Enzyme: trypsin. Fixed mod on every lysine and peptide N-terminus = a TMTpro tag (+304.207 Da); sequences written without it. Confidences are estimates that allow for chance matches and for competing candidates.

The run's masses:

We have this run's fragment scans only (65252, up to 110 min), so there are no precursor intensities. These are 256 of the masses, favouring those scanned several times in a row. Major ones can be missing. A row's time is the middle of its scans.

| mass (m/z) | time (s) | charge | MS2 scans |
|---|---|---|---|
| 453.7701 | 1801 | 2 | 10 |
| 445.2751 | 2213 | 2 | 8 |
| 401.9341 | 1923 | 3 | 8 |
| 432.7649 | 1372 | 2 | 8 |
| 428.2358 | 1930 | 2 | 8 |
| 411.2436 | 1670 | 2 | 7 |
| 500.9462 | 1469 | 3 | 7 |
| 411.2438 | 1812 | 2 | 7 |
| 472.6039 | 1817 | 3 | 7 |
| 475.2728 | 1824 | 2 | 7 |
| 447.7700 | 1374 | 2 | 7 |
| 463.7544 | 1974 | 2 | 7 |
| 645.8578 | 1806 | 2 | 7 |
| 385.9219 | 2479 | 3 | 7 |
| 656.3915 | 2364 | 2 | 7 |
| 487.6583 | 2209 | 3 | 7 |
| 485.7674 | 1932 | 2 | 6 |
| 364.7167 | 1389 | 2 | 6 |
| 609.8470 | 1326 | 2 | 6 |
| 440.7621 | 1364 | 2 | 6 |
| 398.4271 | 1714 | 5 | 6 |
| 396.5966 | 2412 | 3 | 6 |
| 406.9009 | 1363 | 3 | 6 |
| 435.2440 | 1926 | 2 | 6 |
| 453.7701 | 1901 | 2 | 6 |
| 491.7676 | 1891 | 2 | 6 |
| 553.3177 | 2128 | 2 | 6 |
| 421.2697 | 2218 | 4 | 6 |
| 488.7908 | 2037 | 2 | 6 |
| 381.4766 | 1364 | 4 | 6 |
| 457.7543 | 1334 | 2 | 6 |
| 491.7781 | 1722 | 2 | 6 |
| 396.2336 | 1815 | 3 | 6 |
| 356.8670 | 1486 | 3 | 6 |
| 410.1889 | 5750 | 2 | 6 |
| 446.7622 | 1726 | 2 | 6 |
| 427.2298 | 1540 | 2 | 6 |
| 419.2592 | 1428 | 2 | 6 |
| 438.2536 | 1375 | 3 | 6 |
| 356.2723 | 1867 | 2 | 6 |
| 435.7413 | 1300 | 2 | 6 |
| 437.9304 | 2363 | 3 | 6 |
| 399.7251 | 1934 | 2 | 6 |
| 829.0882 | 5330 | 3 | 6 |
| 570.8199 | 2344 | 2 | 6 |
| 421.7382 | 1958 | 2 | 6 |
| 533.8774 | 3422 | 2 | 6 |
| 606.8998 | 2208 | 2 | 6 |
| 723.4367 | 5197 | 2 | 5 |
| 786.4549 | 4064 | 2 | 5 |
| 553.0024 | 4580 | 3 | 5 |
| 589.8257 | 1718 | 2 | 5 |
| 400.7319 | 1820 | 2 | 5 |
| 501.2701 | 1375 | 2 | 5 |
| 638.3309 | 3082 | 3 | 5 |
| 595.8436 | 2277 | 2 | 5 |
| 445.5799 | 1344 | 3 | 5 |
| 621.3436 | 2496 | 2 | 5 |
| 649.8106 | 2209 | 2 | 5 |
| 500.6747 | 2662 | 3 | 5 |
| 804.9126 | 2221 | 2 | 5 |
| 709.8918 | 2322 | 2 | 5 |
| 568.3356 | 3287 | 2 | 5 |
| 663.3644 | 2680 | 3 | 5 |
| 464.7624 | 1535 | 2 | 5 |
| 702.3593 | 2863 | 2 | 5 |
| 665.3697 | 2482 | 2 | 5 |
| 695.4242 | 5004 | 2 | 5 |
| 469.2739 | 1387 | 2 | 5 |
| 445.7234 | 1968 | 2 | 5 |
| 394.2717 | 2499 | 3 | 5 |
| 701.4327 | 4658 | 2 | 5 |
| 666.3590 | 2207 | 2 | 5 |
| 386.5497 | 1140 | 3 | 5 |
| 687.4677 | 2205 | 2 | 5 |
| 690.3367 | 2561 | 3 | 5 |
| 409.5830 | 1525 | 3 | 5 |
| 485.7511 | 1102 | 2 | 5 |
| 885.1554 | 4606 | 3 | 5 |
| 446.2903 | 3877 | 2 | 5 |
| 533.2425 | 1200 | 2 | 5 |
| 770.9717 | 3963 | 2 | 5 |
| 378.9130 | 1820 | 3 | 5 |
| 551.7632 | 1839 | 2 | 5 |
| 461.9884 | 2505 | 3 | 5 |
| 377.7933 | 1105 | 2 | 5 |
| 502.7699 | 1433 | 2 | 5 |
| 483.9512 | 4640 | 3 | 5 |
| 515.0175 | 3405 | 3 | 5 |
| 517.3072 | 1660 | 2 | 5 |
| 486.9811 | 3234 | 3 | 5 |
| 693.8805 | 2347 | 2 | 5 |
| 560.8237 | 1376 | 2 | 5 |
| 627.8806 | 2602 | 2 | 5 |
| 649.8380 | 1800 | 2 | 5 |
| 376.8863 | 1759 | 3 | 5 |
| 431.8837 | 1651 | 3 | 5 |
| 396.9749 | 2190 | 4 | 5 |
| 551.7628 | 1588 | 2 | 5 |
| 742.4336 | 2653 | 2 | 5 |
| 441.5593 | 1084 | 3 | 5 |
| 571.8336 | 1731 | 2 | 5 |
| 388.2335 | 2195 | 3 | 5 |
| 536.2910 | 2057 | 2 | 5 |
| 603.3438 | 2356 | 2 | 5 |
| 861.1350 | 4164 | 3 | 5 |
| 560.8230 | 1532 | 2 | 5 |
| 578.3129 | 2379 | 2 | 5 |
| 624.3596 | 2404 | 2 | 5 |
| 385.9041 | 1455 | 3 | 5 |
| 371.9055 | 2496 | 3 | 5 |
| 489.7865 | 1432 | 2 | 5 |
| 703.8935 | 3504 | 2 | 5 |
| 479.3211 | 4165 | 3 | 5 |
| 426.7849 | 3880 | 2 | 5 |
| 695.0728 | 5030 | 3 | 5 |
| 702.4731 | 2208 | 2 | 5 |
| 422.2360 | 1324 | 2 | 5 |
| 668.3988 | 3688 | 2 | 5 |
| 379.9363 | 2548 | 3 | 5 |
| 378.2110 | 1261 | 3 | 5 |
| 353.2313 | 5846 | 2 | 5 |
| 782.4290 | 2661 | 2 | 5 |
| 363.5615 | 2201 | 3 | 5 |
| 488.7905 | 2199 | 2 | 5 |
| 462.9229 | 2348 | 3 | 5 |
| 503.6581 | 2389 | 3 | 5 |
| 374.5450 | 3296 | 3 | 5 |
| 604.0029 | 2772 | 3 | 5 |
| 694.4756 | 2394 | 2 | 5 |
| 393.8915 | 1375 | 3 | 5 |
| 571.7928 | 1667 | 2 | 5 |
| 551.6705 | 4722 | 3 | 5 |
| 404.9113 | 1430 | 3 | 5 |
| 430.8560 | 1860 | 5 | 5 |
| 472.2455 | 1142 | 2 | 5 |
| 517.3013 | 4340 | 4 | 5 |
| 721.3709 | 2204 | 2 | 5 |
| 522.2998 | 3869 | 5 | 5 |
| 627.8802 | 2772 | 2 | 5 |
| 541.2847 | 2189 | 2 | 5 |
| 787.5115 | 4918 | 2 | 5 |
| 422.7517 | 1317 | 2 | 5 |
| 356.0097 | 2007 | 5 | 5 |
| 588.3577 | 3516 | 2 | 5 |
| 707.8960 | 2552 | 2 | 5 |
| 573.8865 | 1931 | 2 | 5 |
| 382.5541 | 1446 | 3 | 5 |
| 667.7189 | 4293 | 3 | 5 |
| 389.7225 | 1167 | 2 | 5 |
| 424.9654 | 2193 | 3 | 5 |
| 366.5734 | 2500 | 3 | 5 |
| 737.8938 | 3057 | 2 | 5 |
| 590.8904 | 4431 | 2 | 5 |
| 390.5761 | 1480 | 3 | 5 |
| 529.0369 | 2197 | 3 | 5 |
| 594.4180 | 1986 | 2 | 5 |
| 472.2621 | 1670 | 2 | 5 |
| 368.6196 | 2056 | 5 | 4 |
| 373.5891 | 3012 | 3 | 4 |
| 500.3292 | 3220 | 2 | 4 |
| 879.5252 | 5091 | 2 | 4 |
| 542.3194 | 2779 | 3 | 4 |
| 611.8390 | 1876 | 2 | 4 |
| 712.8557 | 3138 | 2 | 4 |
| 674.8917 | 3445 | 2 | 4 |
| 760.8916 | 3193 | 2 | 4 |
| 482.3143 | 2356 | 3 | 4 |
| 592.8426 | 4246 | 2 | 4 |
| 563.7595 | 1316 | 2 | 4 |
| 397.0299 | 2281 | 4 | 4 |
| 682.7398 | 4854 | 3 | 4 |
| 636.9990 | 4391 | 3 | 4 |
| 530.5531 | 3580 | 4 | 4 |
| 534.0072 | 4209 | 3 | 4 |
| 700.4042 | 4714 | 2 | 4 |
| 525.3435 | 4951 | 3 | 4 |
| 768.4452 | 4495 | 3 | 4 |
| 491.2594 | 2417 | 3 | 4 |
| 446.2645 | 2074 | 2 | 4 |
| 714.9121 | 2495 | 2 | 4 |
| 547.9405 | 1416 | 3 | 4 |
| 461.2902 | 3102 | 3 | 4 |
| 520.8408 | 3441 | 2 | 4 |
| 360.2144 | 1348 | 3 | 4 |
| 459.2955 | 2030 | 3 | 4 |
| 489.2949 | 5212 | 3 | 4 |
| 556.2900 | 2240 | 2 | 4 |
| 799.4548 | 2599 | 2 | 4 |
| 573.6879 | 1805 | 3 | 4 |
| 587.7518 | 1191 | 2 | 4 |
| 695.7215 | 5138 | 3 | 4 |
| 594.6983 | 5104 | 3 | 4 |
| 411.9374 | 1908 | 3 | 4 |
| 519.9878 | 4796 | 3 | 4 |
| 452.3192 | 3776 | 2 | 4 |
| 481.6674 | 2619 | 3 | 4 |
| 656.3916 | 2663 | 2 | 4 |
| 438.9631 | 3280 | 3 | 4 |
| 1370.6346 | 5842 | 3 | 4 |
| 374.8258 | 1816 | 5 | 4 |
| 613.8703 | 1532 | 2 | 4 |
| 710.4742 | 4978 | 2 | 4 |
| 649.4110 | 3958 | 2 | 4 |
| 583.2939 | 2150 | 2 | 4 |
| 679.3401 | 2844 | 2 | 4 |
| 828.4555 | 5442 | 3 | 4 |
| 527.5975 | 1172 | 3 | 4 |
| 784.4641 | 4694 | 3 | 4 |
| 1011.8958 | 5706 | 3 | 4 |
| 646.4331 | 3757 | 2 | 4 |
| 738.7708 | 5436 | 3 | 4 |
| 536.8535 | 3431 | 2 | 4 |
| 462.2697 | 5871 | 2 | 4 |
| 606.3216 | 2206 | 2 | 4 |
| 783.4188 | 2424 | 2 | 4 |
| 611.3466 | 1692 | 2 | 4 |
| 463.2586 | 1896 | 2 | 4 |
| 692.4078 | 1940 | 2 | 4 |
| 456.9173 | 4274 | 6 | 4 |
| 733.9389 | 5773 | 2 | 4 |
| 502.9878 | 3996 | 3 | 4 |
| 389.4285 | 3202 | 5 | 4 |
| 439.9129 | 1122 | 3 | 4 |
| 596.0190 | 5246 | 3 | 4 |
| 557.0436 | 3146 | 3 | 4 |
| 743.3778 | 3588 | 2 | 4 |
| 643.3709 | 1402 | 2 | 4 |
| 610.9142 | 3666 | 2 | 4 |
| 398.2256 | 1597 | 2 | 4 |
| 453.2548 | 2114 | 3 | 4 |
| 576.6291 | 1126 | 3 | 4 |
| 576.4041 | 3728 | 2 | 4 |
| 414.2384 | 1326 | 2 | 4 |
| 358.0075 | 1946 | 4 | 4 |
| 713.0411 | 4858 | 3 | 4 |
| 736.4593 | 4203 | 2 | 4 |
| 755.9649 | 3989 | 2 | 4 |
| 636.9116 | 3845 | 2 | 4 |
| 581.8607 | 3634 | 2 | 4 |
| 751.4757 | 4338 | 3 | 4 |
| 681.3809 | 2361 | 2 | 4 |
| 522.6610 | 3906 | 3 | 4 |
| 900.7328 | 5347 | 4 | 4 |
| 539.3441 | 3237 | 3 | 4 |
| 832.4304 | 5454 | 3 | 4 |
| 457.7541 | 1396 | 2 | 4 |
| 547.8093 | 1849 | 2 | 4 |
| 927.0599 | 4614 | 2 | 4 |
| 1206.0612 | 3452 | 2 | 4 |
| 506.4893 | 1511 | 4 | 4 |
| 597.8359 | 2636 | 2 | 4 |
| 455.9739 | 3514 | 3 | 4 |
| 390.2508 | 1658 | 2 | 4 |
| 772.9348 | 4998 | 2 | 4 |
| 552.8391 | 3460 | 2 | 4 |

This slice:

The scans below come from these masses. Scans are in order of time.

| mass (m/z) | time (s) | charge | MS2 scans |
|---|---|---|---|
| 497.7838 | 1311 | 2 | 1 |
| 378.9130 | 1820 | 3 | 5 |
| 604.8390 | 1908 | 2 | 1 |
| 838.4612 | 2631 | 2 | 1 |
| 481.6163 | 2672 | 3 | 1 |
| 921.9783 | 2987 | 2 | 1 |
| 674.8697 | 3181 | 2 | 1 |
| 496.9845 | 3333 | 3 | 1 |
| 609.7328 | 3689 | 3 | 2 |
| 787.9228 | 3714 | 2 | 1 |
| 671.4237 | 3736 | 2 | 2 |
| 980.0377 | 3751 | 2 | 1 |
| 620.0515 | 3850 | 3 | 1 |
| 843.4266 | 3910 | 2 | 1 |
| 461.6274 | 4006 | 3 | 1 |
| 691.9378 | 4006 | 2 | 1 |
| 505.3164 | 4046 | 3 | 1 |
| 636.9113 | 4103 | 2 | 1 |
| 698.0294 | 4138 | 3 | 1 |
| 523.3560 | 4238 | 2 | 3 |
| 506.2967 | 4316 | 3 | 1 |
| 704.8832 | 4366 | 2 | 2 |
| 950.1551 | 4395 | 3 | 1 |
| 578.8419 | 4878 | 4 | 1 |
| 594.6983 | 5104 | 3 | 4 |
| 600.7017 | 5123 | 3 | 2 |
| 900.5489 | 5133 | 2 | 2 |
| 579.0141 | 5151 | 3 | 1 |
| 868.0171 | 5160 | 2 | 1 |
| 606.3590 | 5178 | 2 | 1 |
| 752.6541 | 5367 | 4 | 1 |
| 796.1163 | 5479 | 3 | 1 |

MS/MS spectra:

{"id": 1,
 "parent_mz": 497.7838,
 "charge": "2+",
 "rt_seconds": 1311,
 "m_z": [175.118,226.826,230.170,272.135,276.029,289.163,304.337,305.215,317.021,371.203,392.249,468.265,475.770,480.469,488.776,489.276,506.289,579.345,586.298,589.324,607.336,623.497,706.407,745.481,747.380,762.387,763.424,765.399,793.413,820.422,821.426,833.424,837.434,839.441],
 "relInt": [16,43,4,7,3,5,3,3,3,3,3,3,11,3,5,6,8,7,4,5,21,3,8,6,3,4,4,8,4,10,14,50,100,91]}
Peak labels: 175.12 (y1); 289.16 (y3); 489.28 (y5); 392.25 (b1); 506.29 (b2); 607.34 (b3); 706.41 (b4); 763.42 (b5); 272.14 (y3-NH3); 371.20 (y4-NH3); 586.30 (y6-NH3); 589.32 (b3-H2O); 579.35 (a3); 488.78 (p-H2O 2+); 305.22 (intact tag)
Leading candidate: SNTVGGR, probability 0.90

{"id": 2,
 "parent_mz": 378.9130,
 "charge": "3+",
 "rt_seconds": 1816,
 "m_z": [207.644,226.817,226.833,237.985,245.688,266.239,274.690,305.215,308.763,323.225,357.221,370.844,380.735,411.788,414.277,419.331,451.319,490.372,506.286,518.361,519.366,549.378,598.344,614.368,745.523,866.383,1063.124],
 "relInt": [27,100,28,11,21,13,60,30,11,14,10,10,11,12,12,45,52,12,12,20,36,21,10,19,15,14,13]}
Peak labels: none
Leading candidate: no confident match

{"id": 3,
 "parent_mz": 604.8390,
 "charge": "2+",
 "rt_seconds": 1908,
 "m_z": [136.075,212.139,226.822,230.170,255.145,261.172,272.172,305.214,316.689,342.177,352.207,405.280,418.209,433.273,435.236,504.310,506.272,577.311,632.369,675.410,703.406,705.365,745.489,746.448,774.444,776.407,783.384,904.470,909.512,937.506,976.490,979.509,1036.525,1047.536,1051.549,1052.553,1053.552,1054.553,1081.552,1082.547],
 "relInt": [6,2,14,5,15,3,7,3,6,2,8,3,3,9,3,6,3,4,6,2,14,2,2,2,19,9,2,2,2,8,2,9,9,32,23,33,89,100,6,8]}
Peak labels: 272.17 (y2); 435.24 (y3); 506.27 (y4); 577.31 (y5); 705.37 (y6); 776.41 (y7); 433.27 (b1); 504.31 (b2); 632.37 (b3); 703.41 (b4); 774.44 (b5); 937.51 (b6); 255.15 (y2-NH3); 418.21 (y3-NH3); 405.28 (a1); 675.41 (a4); 746.45 (a5); 909.51 (a6); 342.18 (AQAA internal); 136.08 (imm. Y); 305.21 (intact tag)
Leading candidate: QAQAAYPR, probability 0.99

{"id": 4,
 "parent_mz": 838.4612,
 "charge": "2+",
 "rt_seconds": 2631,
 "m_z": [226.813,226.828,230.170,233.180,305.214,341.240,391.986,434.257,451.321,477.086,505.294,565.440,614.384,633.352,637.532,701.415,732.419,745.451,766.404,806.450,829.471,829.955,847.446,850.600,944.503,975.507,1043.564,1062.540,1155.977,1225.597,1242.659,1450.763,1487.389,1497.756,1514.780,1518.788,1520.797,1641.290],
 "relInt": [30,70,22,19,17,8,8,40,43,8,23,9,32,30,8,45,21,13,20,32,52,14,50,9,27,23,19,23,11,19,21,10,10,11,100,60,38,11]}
Peak labels: 451.32 (y1); 614.38 (y2); 701.42 (y3); 829.47 (y4); 944.50 (y5); 1043.56 (y6); 1242.66 (y8); 434.26 (b1); 505.29 (b2); 633.35 (b3); 732.42 (b4); 847.45 (b5); 975.51 (b6); 1062.54 (b7); 1225.60 (b8); 829.96 (p-NH3 2+); 305.21 (intact tag)
Leading candidate: EAQVDQSYK, probability 0.99

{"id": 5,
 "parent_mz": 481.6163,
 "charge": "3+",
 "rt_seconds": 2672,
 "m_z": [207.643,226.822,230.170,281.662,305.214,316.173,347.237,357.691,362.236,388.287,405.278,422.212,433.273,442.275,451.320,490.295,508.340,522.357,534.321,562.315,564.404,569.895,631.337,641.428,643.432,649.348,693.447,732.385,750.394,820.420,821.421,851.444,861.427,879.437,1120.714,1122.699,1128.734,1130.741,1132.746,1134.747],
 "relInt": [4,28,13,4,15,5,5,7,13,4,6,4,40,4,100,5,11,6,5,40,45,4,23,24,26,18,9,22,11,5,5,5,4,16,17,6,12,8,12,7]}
Peak labels: 451.32 (y1); 564.40 (y2); 693.45 (y3); 362.24 (b1); 433.27 (b2); 562.32 (b3); 649.35 (b4); 750.39 (b5); 879.44 (b6); 631.34 (b4-H2O); 732.39 (b5-H2O); 861.43 (b6-H2O); 405.28 (a2); 534.32 (a3); 851.44 (a6); 305.21 (intact tag)
Leading candidate: GAESTELK, probability 0.99

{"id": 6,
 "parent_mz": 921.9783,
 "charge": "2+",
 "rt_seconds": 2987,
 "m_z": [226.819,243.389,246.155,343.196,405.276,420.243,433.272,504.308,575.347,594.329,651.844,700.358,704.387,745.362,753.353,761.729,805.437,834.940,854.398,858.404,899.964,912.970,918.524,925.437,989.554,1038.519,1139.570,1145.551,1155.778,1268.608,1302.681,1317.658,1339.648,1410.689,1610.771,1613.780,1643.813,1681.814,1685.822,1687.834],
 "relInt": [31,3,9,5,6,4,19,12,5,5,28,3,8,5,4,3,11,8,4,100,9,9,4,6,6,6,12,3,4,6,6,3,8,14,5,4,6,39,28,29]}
Peak labels: 246.16 (y2); 753.35 (y7); 854.40 (y8); 925.44 (y9); 1038.52 (y10); 1139.57 (y11); 1268.61 (y12); 1339.65 (y13); 1410.69 (y14); 433.27 (b1); 504.31 (b2); 575.35 (b3); 704.39 (b4); 805.44 (b5); 918.52 (b6); 989.55 (b7); 405.28 (a1); 912.97 (p-H2O 2+); 343.20 (LATG internal)
Leading candidate: QAAETLATGTGYEAR, probability 0.99

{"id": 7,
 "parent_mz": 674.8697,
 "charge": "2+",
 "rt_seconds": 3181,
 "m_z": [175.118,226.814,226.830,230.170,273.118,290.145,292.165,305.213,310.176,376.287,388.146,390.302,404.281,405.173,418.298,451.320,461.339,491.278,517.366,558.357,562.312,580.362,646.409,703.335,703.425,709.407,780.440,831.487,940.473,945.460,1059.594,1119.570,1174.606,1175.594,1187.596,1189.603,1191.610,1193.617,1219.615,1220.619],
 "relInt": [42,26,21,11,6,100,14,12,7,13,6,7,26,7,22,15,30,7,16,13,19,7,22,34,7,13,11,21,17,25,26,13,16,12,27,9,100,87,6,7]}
Peak labels: 175.12 (y1); 290.15 (y2); 405.17 (y3); 703.34 (y6); 945.46 (y8); 404.28 (b1); 517.37 (b2); 646.41 (b3); 703.43 (b4); 831.49 (b5); 1059.59 (b7); 273.12 (y2-NH3); 388.15 (y3-NH3); 376.29 (a1); 305.21 (intact tag)
Leading candidate: VLEGQIDDR, probability 0.99

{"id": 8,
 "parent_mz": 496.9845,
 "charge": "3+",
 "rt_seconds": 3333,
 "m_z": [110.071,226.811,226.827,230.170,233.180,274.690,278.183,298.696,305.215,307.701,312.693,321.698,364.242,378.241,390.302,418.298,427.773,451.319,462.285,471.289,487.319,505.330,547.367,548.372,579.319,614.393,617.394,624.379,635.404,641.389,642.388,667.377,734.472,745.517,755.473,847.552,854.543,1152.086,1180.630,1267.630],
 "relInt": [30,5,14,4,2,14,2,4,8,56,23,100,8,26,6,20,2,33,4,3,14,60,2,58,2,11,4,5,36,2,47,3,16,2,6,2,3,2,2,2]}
Peak labels: 451.32 (y1); 548.37 (y2); 274.69 (y2 2+); 635.40 (y3); 734.47 (y4); 847.55 (y5); 418.30 (b1); 505.33 (b2); 642.39 (b3); 321.70 (b3 2+); 755.47 (b4); 378.24 (b4 2+); 854.54 (b5); 427.77 (b5 2+); 471.29 (b6 2+); 617.39 (y3-H2O); 487.32 (b2-H2O); 624.38 (b3-H2O); 312.69 (b3-H2O 2+); 462.29 (b6-H2O 2+); 390.30 (a1); 614.39 (a3); 110.07 (imm. H); 305.22 (intact tag)
Leading candidate: ISHLVSPK, probability 0.99

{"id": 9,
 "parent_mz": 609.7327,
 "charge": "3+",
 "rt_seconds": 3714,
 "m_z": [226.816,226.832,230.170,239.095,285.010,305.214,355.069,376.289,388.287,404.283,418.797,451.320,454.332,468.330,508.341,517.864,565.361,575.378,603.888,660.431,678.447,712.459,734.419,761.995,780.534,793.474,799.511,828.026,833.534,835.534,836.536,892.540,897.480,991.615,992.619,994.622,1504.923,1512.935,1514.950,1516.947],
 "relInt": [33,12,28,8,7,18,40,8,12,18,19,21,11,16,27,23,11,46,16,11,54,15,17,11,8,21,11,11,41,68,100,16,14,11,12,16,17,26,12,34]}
Peak labels: 451.32 (y1); 508.34 (y2); 678.45 (y4); 793.47 (y5); 892.54 (y6); 991.62 (y7); 712.46 (y8 2+); 404.28 (b1); 418.80 (b2 2+); 468.33 (b3 2+); 517.86 (b4 2+); 575.38 (b5 2+); 603.89 (b6 2+); 660.43 (b7 2+); 376.29 (a1); 305.21 (intact tag); 992.62 (y7 iso1)
Leading candidate: VKVVN(deam)GLGK, probability 0.99

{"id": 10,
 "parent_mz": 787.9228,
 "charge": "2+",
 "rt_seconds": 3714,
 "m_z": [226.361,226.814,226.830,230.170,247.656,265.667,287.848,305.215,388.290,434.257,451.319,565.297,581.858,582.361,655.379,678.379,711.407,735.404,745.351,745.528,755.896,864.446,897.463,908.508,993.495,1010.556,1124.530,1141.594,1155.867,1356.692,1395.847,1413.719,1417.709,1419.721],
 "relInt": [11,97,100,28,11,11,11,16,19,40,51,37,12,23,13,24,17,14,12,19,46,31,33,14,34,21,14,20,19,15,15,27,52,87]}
Peak labels: 451.32 (y1); 582.36 (y2); 711.41 (y3); 897.46 (y5); 1010.56 (y6); 1141.59 (y7); 434.26 (b1); 565.30 (b2); 678.38 (b3); 735.40 (b4); 864.45 (b5); 993.50 (b6); 1124.53 (b7); 305.22 (intact tag)
Leading candidate: Q(deam)MLGEEMK, probability 0.99

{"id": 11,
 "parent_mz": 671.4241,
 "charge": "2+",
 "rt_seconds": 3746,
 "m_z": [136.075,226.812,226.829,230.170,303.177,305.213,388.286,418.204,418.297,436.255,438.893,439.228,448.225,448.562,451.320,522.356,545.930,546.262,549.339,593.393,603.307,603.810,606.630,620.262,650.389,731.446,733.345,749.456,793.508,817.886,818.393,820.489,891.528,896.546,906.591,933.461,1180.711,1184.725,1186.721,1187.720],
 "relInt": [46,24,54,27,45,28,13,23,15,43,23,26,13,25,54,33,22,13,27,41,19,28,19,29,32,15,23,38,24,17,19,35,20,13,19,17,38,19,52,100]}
Peak labels: 451.32 (y1); 522.36 (y2); 593.39 (y3); 793.51 (y5); 906.59 (y6); 436.26 (b1); 549.34 (b2); 650.39 (b3); 749.46 (b4); 820.49 (b5); 891.53 (b6); 731.45 (b4-H2O); 305.21 (intact tag)
Leading candidate: MITVAAK, probability 0.99
Probably co-isolated: LSDQDREGHYEISLLSDDGAR, charge 4, m/z 670.83; its peaks: 303.18 (y3); 418.20 (y4); 620.26 (y6); 733.35 (y7); 933.46 (y9)

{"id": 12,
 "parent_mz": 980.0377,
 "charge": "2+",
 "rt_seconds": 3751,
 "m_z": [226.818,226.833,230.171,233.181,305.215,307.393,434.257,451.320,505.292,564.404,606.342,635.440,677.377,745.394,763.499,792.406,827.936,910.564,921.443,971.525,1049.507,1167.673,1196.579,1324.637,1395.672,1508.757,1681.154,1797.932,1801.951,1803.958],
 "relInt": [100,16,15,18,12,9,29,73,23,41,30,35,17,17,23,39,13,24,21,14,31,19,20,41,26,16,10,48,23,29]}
Peak labels: 451.32 (y1); 564.40 (y2); 635.44 (y3); 763.50 (y4); 910.56 (y5); 1167.67 (y7); 434.26 (b1); 505.29 (b2); 606.34 (b3); 677.38 (b4); 792.41 (b5); 921.44 (b6); 1049.51 (b7); 1196.58 (b8); 1324.64 (b9); 1395.67 (b10); 1508.76 (b11); 971.53 (p-NH3 2+); 305.22 (intact tag)
Leading candidate: EATADEQFQALK, probability 0.99

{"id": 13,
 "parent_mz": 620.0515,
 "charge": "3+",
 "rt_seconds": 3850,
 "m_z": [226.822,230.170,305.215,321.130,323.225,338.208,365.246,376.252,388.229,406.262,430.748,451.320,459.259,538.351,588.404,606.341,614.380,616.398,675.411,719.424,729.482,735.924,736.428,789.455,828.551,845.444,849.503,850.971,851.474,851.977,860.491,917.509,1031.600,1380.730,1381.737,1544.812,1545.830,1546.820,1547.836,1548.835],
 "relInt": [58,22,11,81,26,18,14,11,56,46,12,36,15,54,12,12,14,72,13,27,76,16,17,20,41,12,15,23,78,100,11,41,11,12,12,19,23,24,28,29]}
Peak labels: 451.32 (y1); 538.35 (y2); 675.41 (y3); 338.21 (y3 2+); 789.46 (y5); 860.49 (y6); 430.75 (y6 2+); 917.51 (y7); 459.26 (y7 2+); 406.26 (b1); 616.40 (b3); 729.48 (b4); 828.55 (b5); 588.40 (a3); 614.38 (p-NH3 3+); 305.22 (intact tag)
Leading candidate: TPIIVIGAGGHSK, probability 0.99

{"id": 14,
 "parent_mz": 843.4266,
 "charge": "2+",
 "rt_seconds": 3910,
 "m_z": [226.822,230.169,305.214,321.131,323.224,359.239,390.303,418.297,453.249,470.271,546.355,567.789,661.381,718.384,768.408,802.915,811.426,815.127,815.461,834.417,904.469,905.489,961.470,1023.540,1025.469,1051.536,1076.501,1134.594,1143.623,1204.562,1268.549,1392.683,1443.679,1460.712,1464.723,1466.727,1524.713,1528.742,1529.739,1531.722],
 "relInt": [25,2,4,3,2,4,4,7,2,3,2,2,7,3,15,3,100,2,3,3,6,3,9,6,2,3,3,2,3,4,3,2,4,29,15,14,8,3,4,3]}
Peak labels: 359.24 (y3); 1025.47 (y8); 1268.55 (y10); 418.30 (b1); 546.36 (b2); 661.38 (b3); 904.47 (b5); 1051.54 (b6); 470.27 (y4-H2O); 718.38 (y6-CH4SO); 961.47 (y8-CH4SO); 1076.50 (y9-CH4SO); 1204.56 (y10-CH4SO); 390.30 (a1); 1023.54 (a6); 811.43 (p-CH4SO 2+); 834.42 (p-H2O 2+); 305.21 (intact tag)
Leading candidate: LQDNEFM(ox)EALR, probability 0.90

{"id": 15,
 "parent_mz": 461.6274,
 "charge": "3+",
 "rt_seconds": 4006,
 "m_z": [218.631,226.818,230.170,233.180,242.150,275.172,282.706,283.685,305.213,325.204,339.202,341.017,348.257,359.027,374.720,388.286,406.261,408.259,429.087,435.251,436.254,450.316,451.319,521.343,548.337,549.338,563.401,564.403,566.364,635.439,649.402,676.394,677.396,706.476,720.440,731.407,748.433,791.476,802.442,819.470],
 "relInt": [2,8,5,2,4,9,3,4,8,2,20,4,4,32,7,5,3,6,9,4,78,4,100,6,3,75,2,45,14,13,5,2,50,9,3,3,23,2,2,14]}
Peak labels: 451.32 (y1); 564.40 (y2); 282.71 (y2 2+); 635.44 (y3); 706.48 (y4); 436.25 (b1); 549.34 (b2); 677.40 (b3); 748.43 (b4); 819.47 (b5); 731.41 (b4-NH3); 802.44 (b5-NH3); 408.26 (a1); 521.34 (a2); 649.40 (a3); 720.44 (a4); 791.48 (a5); 242.15 (LQ internal); 305.21 (intact tag)
Leading candidate: MLQAAIK, probability 0.99

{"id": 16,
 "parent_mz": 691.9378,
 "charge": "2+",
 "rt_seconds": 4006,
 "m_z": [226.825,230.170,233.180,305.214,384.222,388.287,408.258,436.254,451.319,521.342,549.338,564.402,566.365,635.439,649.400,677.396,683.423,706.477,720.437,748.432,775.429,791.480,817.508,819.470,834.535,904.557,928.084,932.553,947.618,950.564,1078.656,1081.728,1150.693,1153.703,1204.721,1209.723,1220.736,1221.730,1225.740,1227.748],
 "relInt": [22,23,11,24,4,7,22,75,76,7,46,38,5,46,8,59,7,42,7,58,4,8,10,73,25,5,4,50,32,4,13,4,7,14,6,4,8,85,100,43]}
The same neutral mass as scan 15, in a different charge state and at about the same time. Recurring here: scan 15's b2, b3, b4, b5, y1, y2, y3 and y4.
Peak labels: 451.32 (y1); 564.40 (y2); 635.44 (y3); 706.48 (y4); 834.54 (y5); 947.62 (y6); 436.25 (b1); 549.34 (b2); 677.40 (b3); 748.43 (b4); 819.47 (b5); 932.55 (b6); 817.51 (y5-NH3); 408.26 (a1); 521.34 (a2); 649.40 (a3); 720.44 (a4); 791.48 (a5); 904.56 (a6); 683.42 (p-NH3 2+); 384.22 (LQAA internal); 305.21 (intact tag)
Leading candidate: MLQAAIK, probability 0.99

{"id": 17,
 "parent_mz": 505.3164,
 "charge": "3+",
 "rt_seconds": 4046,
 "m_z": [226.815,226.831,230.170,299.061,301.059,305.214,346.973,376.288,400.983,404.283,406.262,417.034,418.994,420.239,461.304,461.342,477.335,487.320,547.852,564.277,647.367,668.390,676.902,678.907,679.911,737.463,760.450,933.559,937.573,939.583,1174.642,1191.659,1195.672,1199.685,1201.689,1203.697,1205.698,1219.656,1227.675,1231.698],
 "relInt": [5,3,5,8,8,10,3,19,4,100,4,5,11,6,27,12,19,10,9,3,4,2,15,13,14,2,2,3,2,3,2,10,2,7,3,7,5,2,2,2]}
Peak labels: 547.85 (y7 2+); 420.24 (b1); 647.37 (b4); 760.45 (b5); 737.46 (y3-NH3); 305.21 (intact tag)
Leading candidate: DLGGLFKR, probability 0.65

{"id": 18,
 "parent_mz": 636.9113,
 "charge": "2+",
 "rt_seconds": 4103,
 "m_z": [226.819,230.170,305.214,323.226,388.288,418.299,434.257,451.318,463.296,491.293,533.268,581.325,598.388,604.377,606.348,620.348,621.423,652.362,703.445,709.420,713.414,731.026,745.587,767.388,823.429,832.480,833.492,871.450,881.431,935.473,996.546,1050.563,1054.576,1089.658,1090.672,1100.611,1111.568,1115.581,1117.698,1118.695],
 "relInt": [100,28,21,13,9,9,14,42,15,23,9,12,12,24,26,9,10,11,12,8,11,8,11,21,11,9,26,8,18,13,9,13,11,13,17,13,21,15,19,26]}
Peak labels: none
Leading candidate: no confident match

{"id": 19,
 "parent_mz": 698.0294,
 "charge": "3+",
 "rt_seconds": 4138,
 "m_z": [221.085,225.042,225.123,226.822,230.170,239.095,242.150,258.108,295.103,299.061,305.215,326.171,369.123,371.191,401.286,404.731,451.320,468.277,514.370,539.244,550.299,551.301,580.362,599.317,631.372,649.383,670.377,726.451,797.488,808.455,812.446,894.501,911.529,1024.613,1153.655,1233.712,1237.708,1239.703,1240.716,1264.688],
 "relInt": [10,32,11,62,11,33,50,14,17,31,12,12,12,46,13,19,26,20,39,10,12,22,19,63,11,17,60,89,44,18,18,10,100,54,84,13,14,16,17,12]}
Peak labels: 451.32 (y1); 580.36 (y2); 808.46 (y4); 404.73 (y4 2+); 649.38 (b4); 812.45 (b5); 631.37 (b4-H2O); 305.22 (intact tag)
Leading candidate: ASVSYLEDDPMEK, probability 0.90

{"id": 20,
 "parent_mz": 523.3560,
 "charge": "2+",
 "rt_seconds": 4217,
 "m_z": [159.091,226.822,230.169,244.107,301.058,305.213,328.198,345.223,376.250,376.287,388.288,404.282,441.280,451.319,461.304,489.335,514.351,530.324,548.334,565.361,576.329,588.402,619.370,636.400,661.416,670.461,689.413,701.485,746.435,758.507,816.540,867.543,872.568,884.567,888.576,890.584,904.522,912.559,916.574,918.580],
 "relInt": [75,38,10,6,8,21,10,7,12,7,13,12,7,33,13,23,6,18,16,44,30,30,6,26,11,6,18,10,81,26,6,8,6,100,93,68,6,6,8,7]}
Peak labels: 345.22 (y3); 670.46 (y6); 376.25 (b1); 489.34 (b2); 588.40 (b3); 701.49 (b4); 758.51 (b5); 328.20 (y3-NH3); 441.28 (y4-NH3); 514.35 (p-H2O 2+); 305.21 (intact tag)
Leading candidate: ALVLGIR, probability 0.55; alternatively ALVLGLR, probability 0.30
These differ only by I and L, which have the same mass.

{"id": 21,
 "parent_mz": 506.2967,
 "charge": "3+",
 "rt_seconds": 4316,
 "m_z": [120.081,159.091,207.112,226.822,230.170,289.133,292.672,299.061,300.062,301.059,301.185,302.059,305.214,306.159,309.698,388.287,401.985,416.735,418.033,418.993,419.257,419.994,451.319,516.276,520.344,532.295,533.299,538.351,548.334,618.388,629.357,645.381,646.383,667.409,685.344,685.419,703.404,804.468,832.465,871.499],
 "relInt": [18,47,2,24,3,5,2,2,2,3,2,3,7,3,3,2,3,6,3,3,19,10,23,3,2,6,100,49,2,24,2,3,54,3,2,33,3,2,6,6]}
Peak labels: 451.32 (y1); 538.35 (y2); 685.42 (y3); 871.50 (y4); 419.26 (b1); 533.30 (b2); 646.38 (b3); 832.47 (b4); 520.34 (y2-H2O); 667.41 (y3-H2O); 516.28 (b2-NH3); 629.36 (b3-NH3); 618.39 (a3); 804.47 (a4); 120.08 (imm. F); 159.09 (imm. W); 305.21 (intact tag)
Leading candidate: NNIWFSK, probability 0.99

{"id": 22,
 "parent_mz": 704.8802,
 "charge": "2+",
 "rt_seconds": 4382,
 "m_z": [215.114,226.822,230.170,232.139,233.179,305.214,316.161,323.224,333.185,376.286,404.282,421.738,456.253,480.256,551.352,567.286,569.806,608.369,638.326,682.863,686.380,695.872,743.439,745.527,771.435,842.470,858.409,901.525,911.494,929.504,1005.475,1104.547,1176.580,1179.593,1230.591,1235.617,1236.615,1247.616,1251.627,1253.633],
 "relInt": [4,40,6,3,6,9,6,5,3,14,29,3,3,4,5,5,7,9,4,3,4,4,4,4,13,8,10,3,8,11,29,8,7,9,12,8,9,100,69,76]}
Peak labels: 232.14 (y2); 333.19 (y3); 480.26 (y4); 567.29 (y5); 638.33 (y6); 858.41 (y8); 1005.48 (y9); 404.28 (b1); 551.35 (b2); 608.37 (b3); 771.44 (b4); 842.47 (b5); 929.50 (b6); 215.11 (y2-NH3); 316.16 (y3-NH3); 911.49 (b6-H2O); 376.29 (a1); 743.44 (a4); 695.87 (p-H2O 2+); 305.21 (intact tag)
Leading candidate: VFGYASFTGR, probability 0.99

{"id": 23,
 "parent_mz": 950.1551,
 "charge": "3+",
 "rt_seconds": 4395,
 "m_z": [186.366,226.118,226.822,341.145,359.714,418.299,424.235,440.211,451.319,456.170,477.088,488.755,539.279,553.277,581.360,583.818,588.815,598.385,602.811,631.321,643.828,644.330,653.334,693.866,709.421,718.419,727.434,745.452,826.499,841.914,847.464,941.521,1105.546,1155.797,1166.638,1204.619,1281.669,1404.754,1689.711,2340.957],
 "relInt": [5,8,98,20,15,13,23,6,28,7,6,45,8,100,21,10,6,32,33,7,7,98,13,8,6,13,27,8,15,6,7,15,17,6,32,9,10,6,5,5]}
Peak labels: 451.32 (y1); 598.39 (y2); 727.43 (y3); 826.50 (y4); 941.52 (y5); 1166.64 (y7); 583.82 (y7 2+); 1281.67 (y8); 418.30 (b1); 581.36 (b2); 718.42 (b3); 359.71 (b3 2+); 847.46 (b4); 424.24 (b4 2+); 488.76 (b5 2+); 1105.55 (b6); 553.28 (b6 2+); 1204.62 (b7); 602.81 (b7 2+); 653.33 (b8 2+); 841.91 (b11 2+); 709.42 (y3-H2O); 644.33 (b8-H2O 2+); 693.87 (b9-H2O 2+); 226.12 (PQ internal); 341.15 (DPQ internal); 440.21 (PQDV internal); 456.17 (DPQD internal)
Leading candidate: LYHEEEVTVYDPQDVEFK, probability 0.99

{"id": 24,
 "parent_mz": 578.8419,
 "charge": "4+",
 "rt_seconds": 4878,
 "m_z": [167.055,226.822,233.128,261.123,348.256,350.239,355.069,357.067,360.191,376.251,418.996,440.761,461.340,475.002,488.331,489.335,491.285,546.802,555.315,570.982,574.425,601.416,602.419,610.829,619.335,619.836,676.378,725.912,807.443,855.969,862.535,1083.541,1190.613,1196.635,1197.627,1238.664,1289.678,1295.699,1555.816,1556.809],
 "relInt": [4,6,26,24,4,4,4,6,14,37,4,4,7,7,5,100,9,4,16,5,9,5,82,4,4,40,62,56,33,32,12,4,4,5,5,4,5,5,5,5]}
Peak labels: 440.76 (y5 2+); 491.29 (y6 2+); 555.32 (y7 2+); 1238.66 (y8); 619.84 (y8 2+); 676.38 (y9 2+); 725.91 (y10 2+); 807.44 (y11 2+); 855.97 (y12 2+); 570.98 (y12 3+); 376.25 (b1); 489.34 (b2); 602.42 (b3); 862.54 (b5); 546.80 (y7-NH3 2+); 610.83 (y8-H2O 2+); 348.26 (a1); 461.34 (a2); 574.43 (a3); 233.13 (PY-CO internal); 261.12 (PY internal); 360.19 (PYV internal)
Leading candidate: ALIPYVIEQTSKGER, probability 0.99

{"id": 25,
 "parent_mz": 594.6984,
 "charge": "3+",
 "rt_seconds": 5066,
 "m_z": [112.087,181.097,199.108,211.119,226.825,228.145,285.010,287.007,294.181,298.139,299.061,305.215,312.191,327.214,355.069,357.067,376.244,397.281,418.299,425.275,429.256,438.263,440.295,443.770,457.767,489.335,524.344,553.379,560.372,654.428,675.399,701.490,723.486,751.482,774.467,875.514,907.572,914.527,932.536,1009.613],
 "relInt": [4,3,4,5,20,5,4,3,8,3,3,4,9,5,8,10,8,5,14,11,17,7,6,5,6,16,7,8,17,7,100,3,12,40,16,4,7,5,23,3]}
Peak labels: none
Leading candidate: none found

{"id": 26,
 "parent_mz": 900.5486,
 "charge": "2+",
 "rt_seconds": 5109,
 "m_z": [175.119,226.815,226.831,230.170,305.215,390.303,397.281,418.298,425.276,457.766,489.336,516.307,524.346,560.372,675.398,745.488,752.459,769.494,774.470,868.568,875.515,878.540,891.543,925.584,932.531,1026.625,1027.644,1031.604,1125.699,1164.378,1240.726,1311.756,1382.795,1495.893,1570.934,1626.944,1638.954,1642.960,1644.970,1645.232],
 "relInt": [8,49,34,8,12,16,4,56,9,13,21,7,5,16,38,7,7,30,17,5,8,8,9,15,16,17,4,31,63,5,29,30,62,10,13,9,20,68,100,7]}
Peak labels: 175.12 (y1); 769.49 (y7); 868.57 (y8); 925.58 (y9); 1026.63 (y10); 1125.70 (y11); 1240.73 (y12); 1311.76 (y13); 1382.80 (y14); 418.30 (b1); 489.34 (b2); 560.37 (b3); 675.40 (b4); 774.47 (b5); 875.52 (b6); 932.53 (b7); 1031.60 (b8); 752.46 (y7-NH3); 390.30 (a1); 891.54 (p-H2O 2+); 397.28 (LLVA internal); 425.28 (PTLL internal); 524.35 (PTLLV internal); 305.22 (intact tag)
Leading candidate: LAADVTGVPTLLVAR, probability 0.99

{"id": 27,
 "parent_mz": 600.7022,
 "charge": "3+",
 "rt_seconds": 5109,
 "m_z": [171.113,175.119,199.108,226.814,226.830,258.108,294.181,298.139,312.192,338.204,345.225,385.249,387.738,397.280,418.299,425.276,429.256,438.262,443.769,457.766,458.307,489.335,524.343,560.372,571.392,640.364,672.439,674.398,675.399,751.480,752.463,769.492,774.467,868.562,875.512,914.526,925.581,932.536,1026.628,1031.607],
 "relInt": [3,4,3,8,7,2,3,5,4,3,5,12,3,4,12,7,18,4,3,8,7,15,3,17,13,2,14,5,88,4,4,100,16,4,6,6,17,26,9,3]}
Same neutral mass as scan 26, in a different charge state and at about the same time. Recurring here: scan 26's b6, b7, b8, y1, y7, y8, y9 and y10.
Peak labels: 175.12 (y1); 345.23 (y3); 458.31 (y4); 571.39 (y5); 672.44 (y6); 769.49 (y7); 385.25 (y7 2+); 868.56 (y8); 925.58 (y9); 1026.63 (y10); 418.30 (b1); 489.34 (b2); 560.37 (b3); 675.40 (b4); 774.47 (b5); 875.51 (b6); 932.54 (b7); 1031.61 (b8); 751.48 (y7-H2O); 752.46 (y7-NH3); 914.53 (b7-H2O); 171.11 (VA internal); 199.11 (PT internal); 258.11 (AAD internal); 294.18 (PTL-H2O internal); 312.19 (PTL internal); 397.28 (LLVA internal); 425.28 (PTLL internal); 524.34 (PTLLV internal)
Leading candidate: LAADVTGVPTLLVAR, probability 0.99

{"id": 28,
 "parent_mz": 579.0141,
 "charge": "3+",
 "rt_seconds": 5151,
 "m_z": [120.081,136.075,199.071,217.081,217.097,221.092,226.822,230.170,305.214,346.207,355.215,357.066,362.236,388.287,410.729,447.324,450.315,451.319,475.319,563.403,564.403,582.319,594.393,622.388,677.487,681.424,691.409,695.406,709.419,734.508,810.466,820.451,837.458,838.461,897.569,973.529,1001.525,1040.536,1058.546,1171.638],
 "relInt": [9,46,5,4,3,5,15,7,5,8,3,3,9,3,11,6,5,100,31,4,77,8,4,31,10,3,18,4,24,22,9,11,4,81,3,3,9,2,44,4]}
Peak labels: 451.32 (y1); 564.40 (y2); 677.49 (y3); 734.51 (y4); 897.57 (y5); 362.24 (b1); 475.32 (b2); 622.39 (b3); 709.42 (b4); 838.46 (b5); 1001.53 (b6); 1058.55 (b7); 1171.64 (b8); 691.41 (b4-H2O); 820.45 (b5-H2O); 1040.54 (b7-H2O); 447.32 (a2); 594.39 (a3); 681.42 (a4); 810.47 (a5); 973.53 (a6); 199.07 (SE-H2O internal); 217.08 (SE internal); 221.09 (YG internal); 120.08 (imm. F); 136.08 (imm. Y); 305.21 (intact tag)
Leading candidate: GIFSEYGLLK, probability 0.99

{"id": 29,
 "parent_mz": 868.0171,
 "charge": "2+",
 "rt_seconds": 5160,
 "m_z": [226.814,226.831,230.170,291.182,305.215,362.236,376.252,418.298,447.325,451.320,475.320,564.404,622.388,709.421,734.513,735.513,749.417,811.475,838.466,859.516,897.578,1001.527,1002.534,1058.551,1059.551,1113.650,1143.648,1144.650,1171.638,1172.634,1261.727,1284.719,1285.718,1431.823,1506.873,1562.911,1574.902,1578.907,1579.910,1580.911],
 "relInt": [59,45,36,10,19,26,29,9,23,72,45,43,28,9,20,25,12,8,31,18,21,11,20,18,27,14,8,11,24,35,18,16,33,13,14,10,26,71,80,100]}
The same neutral mass as scan 28, in a different charge state and at about the same time. Recurring here: scan 28's b5, b6, b7, b8, y1, y2, y4 and y5.
Peak labels: 451.32 (y1); 564.40 (y2); 734.51 (y4); 897.58 (y5); 1113.65 (y7); 362.24 (b1); 475.32 (b2); 622.39 (b3); 709.42 (b4); 838.47 (b5); 1001.53 (b6); 1058.55 (b7); 1171.64 (b8); 1284.72 (b9); 447.33 (a2); 305.22 (intact tag)
Leading candidate: GIFSEYGLLK, probability 0.99

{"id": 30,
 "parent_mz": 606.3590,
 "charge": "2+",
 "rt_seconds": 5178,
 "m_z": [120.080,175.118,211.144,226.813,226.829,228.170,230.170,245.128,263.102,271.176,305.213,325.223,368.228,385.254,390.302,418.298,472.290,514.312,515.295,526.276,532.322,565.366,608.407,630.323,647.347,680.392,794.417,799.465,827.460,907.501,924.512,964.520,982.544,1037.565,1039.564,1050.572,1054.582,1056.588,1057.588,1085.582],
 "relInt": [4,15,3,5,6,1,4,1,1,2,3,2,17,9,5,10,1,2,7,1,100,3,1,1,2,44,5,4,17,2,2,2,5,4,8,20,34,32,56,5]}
Peak labels: 175.12 (y1); 385.25 (y3); 532.32 (y4); 647.35 (y5); 794.42 (y6); 418.30 (b1); 565.37 (b2); 680.39 (b3); 827.46 (b4); 924.51 (b5); 271.18 (y2-NH3); 368.23 (y3-NH3); 514.31 (y4-H2O); 515.30 (y4-NH3); 630.32 (y5-NH3); 390.30 (a1); 799.47 (a4); 211.14 (PL internal); 245.13 (FP internal); 263.10 (FD internal); 120.08 (imm. F); 305.21 (intact tag)
Leading candidate: IFDFPLR, probability 0.99

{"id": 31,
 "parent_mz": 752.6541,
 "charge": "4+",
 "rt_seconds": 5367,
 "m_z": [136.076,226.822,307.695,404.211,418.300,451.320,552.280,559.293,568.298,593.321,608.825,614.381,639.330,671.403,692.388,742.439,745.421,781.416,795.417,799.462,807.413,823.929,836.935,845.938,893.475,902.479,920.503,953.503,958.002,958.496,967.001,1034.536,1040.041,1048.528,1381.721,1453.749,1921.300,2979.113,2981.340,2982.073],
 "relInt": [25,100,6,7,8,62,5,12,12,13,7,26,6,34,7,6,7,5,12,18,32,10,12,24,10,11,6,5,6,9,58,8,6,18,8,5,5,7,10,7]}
Peak labels: 451.32 (y1); 614.38 (y2); 307.70 (y2 2+); 671.40 (y3); 742.44 (y4); 799.46 (y5); 593.32 (b3); 692.39 (b4); 807.41 (b5); 920.50 (b6); 1034.54 (b7); 1381.72 (b10); 795.42 (b12 2+); 845.94 (b13 2+); 902.48 (b14 2+); 967.00 (b15 2+); 1048.53 (b16 2+); 836.94 (b13-H2O 2+); 893.48 (b14-H2O 2+); 958.00 (b15-H2O 2+); 958.50 (b15-NH3 2+); 136.08 (imm. Y)
Leading candidate: SSNVDLNTVFAHTIEYIGAGYK, probability 0.99

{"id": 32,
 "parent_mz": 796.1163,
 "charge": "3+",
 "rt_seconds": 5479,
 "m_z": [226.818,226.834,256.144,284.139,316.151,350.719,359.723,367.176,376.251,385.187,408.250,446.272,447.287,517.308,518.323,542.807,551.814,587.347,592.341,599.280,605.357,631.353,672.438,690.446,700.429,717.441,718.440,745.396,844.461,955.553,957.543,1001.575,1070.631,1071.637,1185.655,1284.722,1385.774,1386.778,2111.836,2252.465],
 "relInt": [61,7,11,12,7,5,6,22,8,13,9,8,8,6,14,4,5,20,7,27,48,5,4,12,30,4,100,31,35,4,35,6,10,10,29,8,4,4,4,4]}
Peak labels: 446.27 (y4); 517.31 (y5); 631.35 (y6); 745.40 (y7); 844.46 (y8); 957.54 (y9); 1070.63 (y10); 1185.66 (y11); 1284.72 (y12); 1385.77 (y13); 376.25 (b1); 447.29 (b2); 518.32 (b3); 605.36 (b4); 718.44 (b5); 1001.58 (b7); 587.35 (b4-H2O); 700.43 (b5-H2O); 690.45 (a5); 256.14 (PW-CO internal); 284.14 (PW internal); 316.15 (TVD internal); 367.18 (PWT-H2O internal); 385.19 (PWT internal); 599.28 (PWTVD internal); 1071.64 (y10 iso1); 1386.78 (y13 iso1)
Leading candidate: AAASLPWTVDILVNNAGITR, probability 0.99

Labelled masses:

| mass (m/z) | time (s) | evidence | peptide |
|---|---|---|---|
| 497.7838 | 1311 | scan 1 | SNTVGGR |
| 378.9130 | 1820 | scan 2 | no label |
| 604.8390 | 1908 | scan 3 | QAQAAYPR |
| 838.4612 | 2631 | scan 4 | EAQVDQSYK |
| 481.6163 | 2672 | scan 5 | GAESTELK |
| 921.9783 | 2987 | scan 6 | QAAETLATGTGYEAR |
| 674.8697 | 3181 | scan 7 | VLEGQIDDR |
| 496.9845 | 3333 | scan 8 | ISHLVSPK |
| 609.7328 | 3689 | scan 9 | VKVVN(deam)GLGK |
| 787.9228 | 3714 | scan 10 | Q(deam)MLGEEMK |
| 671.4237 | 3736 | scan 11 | MITVAAK |
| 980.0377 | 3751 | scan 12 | EATADEQFQALK |
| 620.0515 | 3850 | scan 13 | TPIIVIGAGGHSK |
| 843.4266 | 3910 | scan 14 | LQDNEFM(ox)EALR |
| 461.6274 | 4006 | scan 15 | MLQAAIK |
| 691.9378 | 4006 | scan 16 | MLQAAIK |
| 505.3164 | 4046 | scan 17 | DLGGLFKR (uncertain) |
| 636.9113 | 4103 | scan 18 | no label |
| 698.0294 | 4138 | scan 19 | ASVSYLEDDPMEK |
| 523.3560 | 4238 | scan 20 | ALVLGIR (I or L uncertain) |
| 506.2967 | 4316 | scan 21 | NNIWFSK |
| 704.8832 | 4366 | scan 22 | VFGYASFTGR |
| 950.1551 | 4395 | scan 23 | LYHEEEVTVYDPQDVEFK |
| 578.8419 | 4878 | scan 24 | ALIPYVIEQTSKGER |
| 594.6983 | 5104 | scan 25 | no label |
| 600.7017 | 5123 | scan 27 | LAADVTGVPTLLVAR |
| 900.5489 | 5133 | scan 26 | LAADVTGVPTLLVAR |
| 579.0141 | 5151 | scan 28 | GIFSEYGLLK |
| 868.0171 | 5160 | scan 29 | GIFSEYGLLK |
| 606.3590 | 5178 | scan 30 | IFDFPLR |
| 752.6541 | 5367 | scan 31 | SSNVDLNTVFAHTIEYIGAGYK |
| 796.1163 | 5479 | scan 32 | AAASLPWTVDILVNNAGITR |